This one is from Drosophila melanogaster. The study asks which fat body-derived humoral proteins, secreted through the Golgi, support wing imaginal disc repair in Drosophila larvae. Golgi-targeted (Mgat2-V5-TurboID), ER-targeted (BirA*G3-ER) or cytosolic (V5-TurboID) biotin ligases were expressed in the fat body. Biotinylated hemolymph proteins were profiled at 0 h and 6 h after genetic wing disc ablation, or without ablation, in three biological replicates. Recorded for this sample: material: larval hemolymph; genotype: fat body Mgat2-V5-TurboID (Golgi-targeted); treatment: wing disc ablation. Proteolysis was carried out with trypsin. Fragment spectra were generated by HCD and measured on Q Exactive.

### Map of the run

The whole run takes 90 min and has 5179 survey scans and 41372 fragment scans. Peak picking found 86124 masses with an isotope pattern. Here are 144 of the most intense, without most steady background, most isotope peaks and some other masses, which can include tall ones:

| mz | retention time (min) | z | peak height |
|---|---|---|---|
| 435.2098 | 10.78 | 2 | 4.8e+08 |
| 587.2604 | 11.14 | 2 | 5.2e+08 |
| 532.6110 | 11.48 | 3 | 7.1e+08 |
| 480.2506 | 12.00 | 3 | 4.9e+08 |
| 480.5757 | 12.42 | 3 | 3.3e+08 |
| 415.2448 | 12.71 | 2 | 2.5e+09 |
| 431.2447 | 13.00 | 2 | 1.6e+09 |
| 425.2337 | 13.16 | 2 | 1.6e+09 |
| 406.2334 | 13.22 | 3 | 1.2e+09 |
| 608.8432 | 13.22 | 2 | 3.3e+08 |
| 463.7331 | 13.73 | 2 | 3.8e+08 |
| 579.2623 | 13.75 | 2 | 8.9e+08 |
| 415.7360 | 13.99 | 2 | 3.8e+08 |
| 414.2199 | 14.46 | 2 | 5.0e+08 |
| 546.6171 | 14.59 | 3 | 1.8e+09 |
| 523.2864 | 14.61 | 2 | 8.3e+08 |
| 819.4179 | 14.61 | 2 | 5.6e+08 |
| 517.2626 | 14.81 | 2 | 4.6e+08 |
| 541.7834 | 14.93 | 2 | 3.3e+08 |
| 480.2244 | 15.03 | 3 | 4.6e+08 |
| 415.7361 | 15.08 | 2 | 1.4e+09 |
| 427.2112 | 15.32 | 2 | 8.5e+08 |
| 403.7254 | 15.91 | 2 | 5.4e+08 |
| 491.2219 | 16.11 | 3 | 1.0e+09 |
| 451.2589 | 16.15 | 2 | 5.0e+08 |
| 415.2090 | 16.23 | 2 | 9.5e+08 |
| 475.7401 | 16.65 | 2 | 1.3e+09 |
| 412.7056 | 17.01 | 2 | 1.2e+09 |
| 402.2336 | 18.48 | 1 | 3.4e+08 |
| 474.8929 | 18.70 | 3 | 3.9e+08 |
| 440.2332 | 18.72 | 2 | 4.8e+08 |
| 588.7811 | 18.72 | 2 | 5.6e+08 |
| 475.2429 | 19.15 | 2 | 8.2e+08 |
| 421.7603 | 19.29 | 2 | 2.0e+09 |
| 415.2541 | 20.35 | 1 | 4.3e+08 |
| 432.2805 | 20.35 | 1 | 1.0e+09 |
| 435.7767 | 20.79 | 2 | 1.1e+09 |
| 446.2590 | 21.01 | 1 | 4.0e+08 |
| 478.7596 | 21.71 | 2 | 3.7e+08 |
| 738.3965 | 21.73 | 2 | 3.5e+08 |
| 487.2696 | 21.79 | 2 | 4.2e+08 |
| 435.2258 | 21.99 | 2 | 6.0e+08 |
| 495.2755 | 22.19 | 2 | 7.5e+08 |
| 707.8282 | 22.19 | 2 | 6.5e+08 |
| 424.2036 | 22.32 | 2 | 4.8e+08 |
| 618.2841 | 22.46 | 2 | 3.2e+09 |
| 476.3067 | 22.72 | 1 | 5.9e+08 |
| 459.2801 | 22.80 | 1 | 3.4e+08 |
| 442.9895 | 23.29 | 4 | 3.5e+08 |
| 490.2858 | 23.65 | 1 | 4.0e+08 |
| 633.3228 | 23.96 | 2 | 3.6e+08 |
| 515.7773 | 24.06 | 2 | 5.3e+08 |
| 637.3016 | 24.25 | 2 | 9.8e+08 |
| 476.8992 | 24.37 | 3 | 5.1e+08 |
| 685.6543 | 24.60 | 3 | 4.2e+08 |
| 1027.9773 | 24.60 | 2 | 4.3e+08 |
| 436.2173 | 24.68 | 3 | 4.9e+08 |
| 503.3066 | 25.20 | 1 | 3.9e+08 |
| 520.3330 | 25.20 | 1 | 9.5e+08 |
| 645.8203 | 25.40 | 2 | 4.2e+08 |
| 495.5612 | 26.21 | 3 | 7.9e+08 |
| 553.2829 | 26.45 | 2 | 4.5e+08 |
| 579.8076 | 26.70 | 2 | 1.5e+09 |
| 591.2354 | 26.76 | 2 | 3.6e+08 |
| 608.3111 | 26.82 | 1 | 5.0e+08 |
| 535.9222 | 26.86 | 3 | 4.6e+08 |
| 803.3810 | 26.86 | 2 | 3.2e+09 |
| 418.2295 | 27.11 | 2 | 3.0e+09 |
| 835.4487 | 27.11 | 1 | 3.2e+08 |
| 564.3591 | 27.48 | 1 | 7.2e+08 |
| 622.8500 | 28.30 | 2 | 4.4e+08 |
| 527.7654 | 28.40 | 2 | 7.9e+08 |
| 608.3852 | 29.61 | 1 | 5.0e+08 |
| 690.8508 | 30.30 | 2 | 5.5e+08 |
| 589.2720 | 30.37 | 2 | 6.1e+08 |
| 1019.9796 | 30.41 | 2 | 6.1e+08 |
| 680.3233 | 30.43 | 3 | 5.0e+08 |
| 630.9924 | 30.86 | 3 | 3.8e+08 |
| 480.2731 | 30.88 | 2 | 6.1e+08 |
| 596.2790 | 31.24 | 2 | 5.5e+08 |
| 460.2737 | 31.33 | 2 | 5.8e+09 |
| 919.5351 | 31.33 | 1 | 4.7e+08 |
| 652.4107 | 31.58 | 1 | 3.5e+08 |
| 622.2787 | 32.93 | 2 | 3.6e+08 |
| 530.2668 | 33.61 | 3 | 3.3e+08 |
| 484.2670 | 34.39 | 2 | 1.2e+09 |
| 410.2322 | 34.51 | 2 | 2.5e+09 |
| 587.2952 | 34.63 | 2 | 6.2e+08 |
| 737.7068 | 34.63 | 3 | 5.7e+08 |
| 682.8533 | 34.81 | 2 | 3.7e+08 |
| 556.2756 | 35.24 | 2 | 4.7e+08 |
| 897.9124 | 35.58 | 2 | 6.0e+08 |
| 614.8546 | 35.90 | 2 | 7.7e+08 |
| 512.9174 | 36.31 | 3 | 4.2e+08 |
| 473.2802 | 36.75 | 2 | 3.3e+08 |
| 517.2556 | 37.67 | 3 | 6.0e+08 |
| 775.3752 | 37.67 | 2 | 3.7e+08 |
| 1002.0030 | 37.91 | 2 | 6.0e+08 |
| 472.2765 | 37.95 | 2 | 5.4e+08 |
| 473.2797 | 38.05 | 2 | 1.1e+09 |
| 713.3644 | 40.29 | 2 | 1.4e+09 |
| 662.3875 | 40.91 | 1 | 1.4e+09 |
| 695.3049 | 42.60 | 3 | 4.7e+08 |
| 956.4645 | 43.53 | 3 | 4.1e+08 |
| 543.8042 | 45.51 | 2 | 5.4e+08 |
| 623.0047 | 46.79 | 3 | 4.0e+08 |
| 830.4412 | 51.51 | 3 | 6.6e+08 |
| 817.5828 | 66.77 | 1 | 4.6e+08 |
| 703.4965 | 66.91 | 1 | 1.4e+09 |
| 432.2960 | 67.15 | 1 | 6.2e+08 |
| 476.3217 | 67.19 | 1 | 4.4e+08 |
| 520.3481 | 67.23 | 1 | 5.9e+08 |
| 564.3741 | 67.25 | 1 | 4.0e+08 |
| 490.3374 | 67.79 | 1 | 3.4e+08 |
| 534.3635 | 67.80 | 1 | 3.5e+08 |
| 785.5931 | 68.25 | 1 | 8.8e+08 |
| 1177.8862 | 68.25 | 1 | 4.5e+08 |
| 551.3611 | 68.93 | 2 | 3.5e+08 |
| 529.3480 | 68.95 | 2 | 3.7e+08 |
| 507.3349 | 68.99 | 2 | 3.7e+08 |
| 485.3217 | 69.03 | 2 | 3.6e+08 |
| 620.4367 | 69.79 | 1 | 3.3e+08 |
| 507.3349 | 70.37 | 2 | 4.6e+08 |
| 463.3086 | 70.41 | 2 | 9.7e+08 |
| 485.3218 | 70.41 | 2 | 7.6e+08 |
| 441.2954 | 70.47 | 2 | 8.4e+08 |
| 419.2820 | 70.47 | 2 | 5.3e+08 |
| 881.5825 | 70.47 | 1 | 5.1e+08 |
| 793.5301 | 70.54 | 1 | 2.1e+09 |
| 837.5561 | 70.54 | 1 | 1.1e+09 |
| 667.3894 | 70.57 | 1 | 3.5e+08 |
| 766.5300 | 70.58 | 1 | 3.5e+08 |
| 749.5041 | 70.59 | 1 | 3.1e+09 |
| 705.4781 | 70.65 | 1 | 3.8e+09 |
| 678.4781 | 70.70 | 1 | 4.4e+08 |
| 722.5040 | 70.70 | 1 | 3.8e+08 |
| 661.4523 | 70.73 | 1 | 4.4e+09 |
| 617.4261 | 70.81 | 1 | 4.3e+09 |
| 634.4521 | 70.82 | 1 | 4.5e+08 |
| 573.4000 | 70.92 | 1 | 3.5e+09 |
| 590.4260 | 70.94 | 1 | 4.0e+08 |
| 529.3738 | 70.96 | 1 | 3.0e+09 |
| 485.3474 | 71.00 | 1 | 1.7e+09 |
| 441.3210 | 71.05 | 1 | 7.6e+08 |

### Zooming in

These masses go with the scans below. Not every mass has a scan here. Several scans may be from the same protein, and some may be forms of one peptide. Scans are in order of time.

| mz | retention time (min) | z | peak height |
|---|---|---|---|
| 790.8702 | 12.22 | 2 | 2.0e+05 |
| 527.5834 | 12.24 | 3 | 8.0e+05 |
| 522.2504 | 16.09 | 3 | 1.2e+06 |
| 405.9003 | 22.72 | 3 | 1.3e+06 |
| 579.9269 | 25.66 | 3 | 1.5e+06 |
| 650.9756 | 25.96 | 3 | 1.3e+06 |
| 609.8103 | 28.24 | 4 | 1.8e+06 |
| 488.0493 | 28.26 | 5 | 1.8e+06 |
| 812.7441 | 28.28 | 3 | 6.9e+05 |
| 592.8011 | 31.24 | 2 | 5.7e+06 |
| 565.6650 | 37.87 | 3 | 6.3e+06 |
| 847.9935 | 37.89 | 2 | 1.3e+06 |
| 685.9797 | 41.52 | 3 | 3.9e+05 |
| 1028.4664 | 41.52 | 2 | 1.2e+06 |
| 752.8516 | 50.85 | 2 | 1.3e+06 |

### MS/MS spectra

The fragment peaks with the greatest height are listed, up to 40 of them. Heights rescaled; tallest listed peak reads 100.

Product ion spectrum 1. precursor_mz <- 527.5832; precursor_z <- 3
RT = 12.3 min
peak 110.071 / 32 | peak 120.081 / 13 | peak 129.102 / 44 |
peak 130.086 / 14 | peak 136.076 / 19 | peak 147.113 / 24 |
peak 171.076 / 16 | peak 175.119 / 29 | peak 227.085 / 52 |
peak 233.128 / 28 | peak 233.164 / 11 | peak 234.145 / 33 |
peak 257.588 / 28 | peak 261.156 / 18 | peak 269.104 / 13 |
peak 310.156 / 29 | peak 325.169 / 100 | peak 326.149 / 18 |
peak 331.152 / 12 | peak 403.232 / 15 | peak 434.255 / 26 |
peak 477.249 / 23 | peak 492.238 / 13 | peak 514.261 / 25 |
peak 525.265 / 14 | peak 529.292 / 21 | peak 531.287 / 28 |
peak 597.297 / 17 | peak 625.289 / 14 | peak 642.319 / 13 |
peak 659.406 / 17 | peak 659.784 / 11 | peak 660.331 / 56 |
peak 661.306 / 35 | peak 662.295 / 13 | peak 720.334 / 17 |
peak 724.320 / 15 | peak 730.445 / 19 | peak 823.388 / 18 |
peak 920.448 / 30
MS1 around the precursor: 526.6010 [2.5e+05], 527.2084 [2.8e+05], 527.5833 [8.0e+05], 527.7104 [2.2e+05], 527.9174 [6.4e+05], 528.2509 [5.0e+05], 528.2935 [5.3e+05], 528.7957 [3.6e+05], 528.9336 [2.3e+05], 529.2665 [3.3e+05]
Hits:
* KQQEM(+15.99)PYEQVER (confidence 99%)
Fragment assignments:
120.081 → b2-H2O^2
136.076 → imm(Y)
175.119 → y1
331.152 → b5^2
403.232 → y3
514.261 → b4
531.287 → y4
597.297 → b5-CH4SO
642.319 → y5-H2O
660.331 → y5
661.306 → b5
823.388 → y6
920.448 → y7

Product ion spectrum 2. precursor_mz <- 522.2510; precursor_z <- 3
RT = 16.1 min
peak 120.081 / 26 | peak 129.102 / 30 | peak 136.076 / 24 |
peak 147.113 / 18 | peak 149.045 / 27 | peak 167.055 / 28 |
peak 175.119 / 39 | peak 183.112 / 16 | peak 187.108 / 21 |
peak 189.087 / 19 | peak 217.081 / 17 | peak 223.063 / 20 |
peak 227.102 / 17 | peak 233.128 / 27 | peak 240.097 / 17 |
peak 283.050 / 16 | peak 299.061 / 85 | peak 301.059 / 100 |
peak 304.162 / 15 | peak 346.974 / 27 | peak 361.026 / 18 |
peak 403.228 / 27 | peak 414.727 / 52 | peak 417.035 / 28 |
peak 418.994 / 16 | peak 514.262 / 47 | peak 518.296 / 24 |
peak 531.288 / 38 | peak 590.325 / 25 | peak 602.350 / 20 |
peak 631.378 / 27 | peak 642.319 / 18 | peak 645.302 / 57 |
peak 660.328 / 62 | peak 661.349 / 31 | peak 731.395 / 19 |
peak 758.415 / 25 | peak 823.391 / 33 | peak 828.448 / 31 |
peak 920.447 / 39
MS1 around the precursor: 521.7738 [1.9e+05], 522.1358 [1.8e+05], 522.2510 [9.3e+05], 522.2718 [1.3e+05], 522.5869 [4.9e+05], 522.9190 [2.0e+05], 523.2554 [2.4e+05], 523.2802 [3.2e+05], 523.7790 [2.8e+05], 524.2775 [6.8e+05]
Compared with scan 1, this peptide measures about 16.00 Da lighter. The peaks in common include scan 1's b4, y1, y3, y4, y5, y6 and y7. Moved by the same mass: scan 1's b5 to 645.302.
Hits:
* KQQEMPYEQVER (confidence 99%)
Fragment assignments:
120.081 → b2-H2O^2
136.076 → imm(Y)
175.119 → y1
304.162 → y2
403.228 → y3
514.262 → b4
531.288 → y4
642.319 → y5-H2O
645.302 → b5
660.328 → y5
823.391 → y6
920.447 → y7

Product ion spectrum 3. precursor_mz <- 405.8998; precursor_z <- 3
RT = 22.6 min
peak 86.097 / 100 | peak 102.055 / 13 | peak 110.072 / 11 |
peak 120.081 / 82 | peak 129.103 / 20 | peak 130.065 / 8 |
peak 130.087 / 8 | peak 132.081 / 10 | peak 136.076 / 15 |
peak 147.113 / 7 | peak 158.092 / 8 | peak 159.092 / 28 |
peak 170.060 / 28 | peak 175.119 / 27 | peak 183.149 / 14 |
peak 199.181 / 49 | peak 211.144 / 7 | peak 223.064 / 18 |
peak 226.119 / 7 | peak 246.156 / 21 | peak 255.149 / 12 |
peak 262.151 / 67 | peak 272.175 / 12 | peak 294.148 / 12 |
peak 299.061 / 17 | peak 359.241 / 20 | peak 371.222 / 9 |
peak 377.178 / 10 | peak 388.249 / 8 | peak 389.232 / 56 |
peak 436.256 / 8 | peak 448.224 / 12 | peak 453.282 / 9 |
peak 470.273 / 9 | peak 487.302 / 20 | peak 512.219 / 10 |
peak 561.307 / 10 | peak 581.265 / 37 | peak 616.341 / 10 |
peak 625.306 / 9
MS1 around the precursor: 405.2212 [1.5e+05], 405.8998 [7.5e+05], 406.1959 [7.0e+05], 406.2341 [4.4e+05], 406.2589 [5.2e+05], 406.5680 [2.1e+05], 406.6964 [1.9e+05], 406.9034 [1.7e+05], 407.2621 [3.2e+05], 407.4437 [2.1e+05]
Hits:
* NKPIFEQIAR (confidence 99%)
Fragment assignments:
86.097 → imm(L/I)
102.055 → imm(E)
120.081 → imm(F)
158.092 → y1-NH3
175.119 → y1
226.119 → b2-NH3
246.156 → y2
359.241 → y3
436.256 → b4-NH3
453.282 → b4
470.273 → y4-NH3
487.302 → y4
616.341 → y5

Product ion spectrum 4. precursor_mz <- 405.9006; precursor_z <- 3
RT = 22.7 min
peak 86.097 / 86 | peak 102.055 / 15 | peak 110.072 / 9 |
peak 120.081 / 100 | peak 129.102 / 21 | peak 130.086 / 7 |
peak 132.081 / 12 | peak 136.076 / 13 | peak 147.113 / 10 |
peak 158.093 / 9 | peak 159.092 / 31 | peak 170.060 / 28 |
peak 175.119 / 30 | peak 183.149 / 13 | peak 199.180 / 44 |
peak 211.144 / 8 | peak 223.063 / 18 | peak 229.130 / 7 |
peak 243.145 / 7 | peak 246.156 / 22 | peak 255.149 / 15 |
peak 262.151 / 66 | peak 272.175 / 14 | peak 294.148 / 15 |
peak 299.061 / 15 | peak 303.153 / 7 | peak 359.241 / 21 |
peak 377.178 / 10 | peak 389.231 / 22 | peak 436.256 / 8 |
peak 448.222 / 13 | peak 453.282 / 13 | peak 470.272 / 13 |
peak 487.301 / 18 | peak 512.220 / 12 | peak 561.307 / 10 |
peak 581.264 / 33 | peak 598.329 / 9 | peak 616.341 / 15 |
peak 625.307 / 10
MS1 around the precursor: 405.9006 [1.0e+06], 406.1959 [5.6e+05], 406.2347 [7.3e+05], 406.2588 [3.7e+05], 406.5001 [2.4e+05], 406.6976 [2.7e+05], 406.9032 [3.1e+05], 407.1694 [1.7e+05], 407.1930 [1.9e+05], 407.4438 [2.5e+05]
Same precursor as scan 3 and at about the same time. The peaks in common include that scan's b4, y1, y2, y3, y4 and y5.
Hits:
* NKPIFEQIAR (confidence 99%)
Fragment assignments:
86.097 → imm(L/I)
102.055 → imm(E)
120.081 → imm(F)
158.093 → y1-NH3
175.119 → y1
183.149 → PI-CO internal
211.144 → PI internal
229.130 → y2-NH3
243.145 → b2
246.156 → y2
359.241 → y3
436.256 → b4-NH3
453.282 → b4
470.272 → y4-NH3
487.301 → y4
598.329 → y5-H2O
616.341 → y5

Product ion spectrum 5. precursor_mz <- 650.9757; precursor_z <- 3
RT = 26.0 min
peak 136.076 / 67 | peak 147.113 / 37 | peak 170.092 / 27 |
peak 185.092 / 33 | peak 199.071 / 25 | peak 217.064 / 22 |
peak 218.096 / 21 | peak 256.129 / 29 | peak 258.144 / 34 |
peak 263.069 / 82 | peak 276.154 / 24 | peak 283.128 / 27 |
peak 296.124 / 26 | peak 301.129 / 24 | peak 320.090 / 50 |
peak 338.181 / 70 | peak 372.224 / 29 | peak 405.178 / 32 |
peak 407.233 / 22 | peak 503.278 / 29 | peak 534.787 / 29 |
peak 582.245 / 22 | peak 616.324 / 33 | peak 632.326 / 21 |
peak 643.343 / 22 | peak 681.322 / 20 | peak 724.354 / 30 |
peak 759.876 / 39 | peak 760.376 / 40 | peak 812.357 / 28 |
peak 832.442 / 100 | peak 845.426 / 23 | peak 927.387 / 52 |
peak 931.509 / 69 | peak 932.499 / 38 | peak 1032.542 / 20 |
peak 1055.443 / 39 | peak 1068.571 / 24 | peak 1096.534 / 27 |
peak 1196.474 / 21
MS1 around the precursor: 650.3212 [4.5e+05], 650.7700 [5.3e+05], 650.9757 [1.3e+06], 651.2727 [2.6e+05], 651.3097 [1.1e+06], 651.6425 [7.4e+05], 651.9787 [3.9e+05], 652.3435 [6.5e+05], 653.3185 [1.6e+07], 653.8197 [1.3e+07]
Hits:
* M(+15.99)DGIATDYHVTVEQVEK (confidence 99%)
Fragment assignments:
136.076 → imm(Y)
147.113 → y1
199.071 → b2-CH4SO
258.144 → y2-H2O
263.069 → b2
276.154 → y2
301.129 → YH internal
320.090 → b3
503.278 → y4
534.787 → y9^2
616.324 → y10^2
632.326 → y5
724.354 → y12^2
759.876 → y13^2
760.376 → y13^2 M+1
832.442 → y7
931.509 → y8
1068.571 → y9
Probably mixed in: NMQDMVEDYR [z=2] - y2 338.181, y5 681.322, y6 812.357, y7 927.387, y8 1055.443

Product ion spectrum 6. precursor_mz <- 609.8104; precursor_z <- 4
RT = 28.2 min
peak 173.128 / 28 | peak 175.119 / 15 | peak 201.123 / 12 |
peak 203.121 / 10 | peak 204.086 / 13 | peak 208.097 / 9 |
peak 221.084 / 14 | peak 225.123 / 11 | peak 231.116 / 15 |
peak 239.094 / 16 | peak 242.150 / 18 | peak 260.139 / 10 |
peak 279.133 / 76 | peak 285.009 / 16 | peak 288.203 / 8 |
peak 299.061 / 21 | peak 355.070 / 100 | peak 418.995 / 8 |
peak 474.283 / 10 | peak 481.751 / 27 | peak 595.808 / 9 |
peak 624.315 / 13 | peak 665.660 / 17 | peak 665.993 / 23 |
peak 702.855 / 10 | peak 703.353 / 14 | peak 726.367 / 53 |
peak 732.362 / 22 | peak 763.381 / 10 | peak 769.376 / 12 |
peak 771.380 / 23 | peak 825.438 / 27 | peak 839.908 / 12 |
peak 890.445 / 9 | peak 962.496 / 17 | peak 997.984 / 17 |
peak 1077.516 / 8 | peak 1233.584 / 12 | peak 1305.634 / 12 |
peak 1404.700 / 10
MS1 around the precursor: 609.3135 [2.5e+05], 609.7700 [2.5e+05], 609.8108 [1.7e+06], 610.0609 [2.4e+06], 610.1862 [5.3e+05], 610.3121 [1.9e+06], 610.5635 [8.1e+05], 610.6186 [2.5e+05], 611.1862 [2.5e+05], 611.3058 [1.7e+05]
Hits:
* LQSLSQTHHVDIDHVDHWLR (confidence 99%)
Fragment assignments:
173.128 → SL-CO internal
175.119 → y1
201.123 → SL internal
225.123 → b2-NH3
242.150 → b2
288.203 → y2
474.283 → y3
481.751 → y7^2
595.808 → y9^2
665.660 → y16^3
665.993 → y16^3 M+1
702.855 → y11^2
703.353 → y17^3
726.367 → y5
732.362 → y18^3
771.380 → y12^2
825.438 → y6
839.908 → y13^2
890.445 → y14^2
962.496 → y7
997.984 → y16^2
1077.516 → y8
1305.634 → y10
1404.700 → y11

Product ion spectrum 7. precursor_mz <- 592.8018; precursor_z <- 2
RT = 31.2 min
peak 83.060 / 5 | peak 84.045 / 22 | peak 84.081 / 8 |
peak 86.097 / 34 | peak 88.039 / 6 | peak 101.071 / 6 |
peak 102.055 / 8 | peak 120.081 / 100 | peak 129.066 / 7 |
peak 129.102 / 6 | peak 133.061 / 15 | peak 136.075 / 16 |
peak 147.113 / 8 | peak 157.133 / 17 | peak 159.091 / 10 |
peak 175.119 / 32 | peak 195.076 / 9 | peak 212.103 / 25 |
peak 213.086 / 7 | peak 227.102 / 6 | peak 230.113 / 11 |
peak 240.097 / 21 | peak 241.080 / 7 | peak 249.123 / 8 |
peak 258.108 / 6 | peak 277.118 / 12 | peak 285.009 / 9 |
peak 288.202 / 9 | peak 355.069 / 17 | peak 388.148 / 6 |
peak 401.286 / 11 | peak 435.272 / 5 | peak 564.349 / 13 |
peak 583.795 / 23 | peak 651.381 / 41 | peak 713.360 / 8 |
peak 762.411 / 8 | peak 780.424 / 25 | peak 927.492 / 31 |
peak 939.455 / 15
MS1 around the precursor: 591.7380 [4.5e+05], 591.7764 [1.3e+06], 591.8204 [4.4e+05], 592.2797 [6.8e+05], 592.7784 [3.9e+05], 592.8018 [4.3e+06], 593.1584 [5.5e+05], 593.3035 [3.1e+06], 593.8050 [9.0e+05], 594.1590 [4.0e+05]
Hits:
* QEFESYLIR (confidence 99%)
Fragment assignments:
84.045 → imm(E-H2O)
86.097 → imm(L/I)
101.071 → a1
102.055 → imm(E)
120.081 → imm(F)
136.075 → imm(Y)
175.119 → y1
230.113 → a2
240.097 → b2-H2O
241.080 → b2-NH3
249.123 → EF-CO internal
258.108 → b2
277.118 → EF internal
288.202 → y2
388.148 → b3-NH3
401.286 → y3
564.349 → y4
583.795 → parent-H2O^2
651.381 → y5
762.411 → y6-H2O
780.424 → y6
927.492 → y7

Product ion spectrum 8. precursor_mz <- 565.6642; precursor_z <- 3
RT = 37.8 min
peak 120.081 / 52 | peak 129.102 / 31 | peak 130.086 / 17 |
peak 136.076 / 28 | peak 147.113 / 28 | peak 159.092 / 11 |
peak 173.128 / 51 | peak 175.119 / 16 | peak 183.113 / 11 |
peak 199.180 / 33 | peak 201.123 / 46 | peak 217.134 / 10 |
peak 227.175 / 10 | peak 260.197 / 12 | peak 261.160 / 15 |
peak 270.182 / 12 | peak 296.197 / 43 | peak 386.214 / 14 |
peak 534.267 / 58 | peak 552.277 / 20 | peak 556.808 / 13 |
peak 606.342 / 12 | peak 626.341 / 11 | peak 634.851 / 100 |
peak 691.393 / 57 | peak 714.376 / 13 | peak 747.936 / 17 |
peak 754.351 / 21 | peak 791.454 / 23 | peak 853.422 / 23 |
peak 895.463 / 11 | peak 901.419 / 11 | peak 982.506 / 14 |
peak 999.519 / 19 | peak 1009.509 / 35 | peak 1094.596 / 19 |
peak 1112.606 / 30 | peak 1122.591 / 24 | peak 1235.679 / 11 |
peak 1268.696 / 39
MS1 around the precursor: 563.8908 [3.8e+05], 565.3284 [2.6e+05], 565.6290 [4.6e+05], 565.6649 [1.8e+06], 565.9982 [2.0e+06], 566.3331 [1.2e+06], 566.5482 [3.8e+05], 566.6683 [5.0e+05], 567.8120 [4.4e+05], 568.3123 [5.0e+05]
Hits:
* LSLIGVIERPENNLK (confidence 99%)
Fragment assignments:
129.102 → y1-H2O
130.086 → y1-NH3
147.113 → y1
173.128 → a2
183.113 → b2-H2O
199.180 → LI-CO internal
201.123 → b2
227.175 → LI internal
260.197 → y2
270.182 → IGV internal
296.197 → b3-H2O
556.808 → y9^2
606.342 → y10^2
626.341 → y11-NH3^2
634.851 → y11^2
691.393 → y12^2
714.376 → y6
747.936 → y13^2
791.454 → y14^2
999.519 → y8
1094.596 → y9-H2O
1112.606 → y9
1268.696 → y11

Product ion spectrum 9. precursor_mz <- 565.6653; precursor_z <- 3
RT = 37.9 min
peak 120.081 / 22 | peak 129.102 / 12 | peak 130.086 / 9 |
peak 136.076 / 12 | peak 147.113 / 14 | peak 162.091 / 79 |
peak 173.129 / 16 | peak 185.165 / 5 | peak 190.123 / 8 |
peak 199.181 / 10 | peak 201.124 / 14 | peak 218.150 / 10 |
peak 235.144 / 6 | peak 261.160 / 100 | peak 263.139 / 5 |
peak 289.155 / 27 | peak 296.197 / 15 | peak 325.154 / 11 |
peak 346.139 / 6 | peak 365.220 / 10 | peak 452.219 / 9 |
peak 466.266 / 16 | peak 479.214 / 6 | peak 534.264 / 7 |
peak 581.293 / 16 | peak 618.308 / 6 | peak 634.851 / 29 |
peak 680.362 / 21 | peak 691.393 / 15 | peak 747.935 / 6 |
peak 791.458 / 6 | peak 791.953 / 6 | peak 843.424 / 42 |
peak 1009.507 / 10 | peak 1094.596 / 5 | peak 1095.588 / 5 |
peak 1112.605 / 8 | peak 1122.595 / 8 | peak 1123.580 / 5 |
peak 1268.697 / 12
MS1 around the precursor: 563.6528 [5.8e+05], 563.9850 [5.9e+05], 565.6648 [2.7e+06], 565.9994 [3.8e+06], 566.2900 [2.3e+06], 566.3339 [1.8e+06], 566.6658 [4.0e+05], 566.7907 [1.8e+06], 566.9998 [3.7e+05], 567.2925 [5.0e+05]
The same precursor as scan 8 and at about the same time. Shared peaks include scan 8's b2, y1, y9, y11, y11^2, y12^2, y13^2 and y14^2.
Hits:
* LSLIGVIERPENNLK (confidence 90%)
Fragment assignments:
129.102 → y1-H2O
130.086 → y1-NH3
147.113 → y1
173.129 → a2
201.124 → b2
296.197 → b3-H2O
634.851 → y11^2
691.393 → y12^2
747.935 → y13^2
791.458 → y14^2
791.953 → y14^2 M+1
1094.596 → y9-H2O
1095.588 → y9-NH3
1112.605 → y9
1268.697 → y11

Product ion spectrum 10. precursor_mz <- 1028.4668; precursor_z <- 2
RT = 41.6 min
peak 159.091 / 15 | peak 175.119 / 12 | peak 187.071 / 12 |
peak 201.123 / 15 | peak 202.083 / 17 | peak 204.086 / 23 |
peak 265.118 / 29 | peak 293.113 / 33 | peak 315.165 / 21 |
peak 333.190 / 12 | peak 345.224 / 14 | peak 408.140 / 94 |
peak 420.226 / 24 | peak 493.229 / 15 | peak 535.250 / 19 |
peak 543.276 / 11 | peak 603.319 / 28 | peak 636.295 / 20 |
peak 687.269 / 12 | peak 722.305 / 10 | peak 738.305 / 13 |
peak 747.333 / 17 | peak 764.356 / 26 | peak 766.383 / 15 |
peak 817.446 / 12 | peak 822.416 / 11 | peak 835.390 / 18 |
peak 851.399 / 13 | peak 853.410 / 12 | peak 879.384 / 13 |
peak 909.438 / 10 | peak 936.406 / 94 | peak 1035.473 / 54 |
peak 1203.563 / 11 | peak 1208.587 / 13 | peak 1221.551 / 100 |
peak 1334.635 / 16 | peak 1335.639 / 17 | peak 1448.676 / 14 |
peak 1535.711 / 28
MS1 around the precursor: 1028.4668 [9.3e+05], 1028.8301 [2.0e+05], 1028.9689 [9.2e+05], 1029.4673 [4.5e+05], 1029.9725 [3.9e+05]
Hits:
* YEDISNIWVGDQTDSWK (confidence 99%)
Fragment assignments:
159.091 → imm(W)
201.123 → IS internal
202.083 → SN internal
265.118 → a2
293.113 → b2
315.165 → ISN internal
333.190 → y2
408.140 → b3
420.226 → y3
535.250 → y4
636.295 → y5
722.305 → b6
747.333 → y6-NH3
764.356 → y6
879.384 → y7
936.406 → y8
1035.473 → y9
1221.551 → y10
1334.635 → y11
1335.639 → y11 M+1
1448.676 → y12
1535.711 → y13

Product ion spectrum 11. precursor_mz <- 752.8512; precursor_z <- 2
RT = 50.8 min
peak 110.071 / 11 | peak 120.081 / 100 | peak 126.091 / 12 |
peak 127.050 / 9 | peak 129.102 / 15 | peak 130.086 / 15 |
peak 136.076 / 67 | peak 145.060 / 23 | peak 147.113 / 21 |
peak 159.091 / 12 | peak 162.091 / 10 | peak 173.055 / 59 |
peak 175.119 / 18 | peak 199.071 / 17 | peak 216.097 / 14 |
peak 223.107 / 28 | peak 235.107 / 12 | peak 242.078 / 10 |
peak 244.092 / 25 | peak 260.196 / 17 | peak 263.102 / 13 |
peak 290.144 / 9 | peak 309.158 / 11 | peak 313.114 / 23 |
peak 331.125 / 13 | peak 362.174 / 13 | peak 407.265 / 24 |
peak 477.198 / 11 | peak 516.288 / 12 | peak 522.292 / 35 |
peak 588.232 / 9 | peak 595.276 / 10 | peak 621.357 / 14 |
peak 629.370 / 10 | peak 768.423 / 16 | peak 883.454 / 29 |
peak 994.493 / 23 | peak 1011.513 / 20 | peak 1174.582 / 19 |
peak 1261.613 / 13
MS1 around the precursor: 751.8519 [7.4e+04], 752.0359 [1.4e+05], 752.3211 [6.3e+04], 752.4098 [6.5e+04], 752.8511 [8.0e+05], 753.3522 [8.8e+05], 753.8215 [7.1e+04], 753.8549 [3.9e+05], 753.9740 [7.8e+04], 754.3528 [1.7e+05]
Hits:
* N(+0.98)GASYQDFVDFLK (confidence 98%)
Fragment assignments:
120.081 → imm(F)
129.102 → y1-H2O
130.086 → y1-NH3
136.076 → imm(Y)
145.060 → a2
147.113 → y1
173.055 → b2
216.097 → a3
235.107 → DF-CO internal
244.092 → b3
260.196 → y2
263.102 → DF internal
313.114 → b4-H2O
331.125 → b4
407.265 → y3
477.198 → DFVD internal
522.292 → y4
621.357 → y5
768.423 → y6
883.454 → y7
994.493 → y8-NH3
1011.513 → y8
1174.582 → y9
1261.613 → y10

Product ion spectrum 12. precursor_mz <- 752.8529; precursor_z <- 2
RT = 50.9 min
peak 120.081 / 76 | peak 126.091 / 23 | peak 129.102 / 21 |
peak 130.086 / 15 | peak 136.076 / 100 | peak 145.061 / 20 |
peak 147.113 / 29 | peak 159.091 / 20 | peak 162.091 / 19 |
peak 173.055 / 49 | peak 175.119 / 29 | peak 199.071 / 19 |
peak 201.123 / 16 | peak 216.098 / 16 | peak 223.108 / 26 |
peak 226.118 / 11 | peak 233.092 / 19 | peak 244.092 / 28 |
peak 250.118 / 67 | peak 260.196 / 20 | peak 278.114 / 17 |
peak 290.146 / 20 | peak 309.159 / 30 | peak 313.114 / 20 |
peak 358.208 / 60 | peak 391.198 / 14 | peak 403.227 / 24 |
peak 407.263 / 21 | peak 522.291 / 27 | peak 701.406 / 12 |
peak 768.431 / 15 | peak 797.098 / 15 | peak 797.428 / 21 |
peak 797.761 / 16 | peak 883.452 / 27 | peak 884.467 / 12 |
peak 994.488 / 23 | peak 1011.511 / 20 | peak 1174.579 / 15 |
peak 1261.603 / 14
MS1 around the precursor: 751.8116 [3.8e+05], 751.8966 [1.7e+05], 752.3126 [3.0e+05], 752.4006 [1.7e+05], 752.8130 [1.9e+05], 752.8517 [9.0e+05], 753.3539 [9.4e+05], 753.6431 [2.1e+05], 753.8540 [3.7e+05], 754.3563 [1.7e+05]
The same precursor as scan 11 and at about the same time. The peaks in common include that scan's y2, y3, y4, y6, y7, y8, y9 and y10.
Hits:
* N(+0.98)GASYQDFVDFLK (confidence 98%)
Fragment assignments:
120.081 → imm(F)
129.102 → y1-H2O
130.086 → y1-NH3
136.076 → imm(Y)
145.061 → a2
147.113 → y1
173.055 → b2
216.098 → a3
244.092 → b3
260.196 → y2
313.114 → b4-H2O
407.263 → y3
522.291 → y4
768.431 → y6
883.452 → y7
994.488 → y8-NH3
1011.511 → y8
1174.579 → y9
1261.603 → y10

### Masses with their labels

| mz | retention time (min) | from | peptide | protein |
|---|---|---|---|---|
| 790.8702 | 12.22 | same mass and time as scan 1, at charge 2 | KQQEM(+15.99)PYEQVER | Tig |
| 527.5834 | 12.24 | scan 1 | KQQEM(+15.99)PYEQVER | Tig |
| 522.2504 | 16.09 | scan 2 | KQQEMPYEQVER | Tig |
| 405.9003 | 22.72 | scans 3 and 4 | NKPIFEQIAR | Tig |
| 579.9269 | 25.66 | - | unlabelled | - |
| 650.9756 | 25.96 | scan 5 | M(+15.99)DGIATDYHVTVEQVEK | Tig |
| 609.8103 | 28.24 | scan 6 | LQSLSQTHHVDIDHVDHWLR | Tig |
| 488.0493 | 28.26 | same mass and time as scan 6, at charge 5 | LQSLSQTHHVDIDHVDHWLR | Tig |
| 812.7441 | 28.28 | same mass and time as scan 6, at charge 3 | LQSLSQTHHVDIDHVDHWLR | Tig |
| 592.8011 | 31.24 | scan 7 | QEFESYLIR | Tig |
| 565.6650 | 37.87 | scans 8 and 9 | LSLIGVIERPENNLK | Tig |
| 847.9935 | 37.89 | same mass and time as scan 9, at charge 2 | LSLIGVIERPENNLK | Tig |
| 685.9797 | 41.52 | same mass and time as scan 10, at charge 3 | YEDISNIWVGDQTDSWK | Tig |
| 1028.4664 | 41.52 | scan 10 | YEDISNIWVGDQTDSWK | Tig |
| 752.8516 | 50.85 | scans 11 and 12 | N(+0.98)GASYQDFVDFLK | Tig |

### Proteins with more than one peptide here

- Scans 1, 2, 3, 4, 5, 6, 7, 8, 9, 10, 11 and 12: 8 peptides of Tiggrin (Tig, Q9VMD9). These scans cover residues 1381-1392, 1401-1420, 1457-1469, 1475-1491, 1500-1531 and 1550-1568 of its 2188 residues.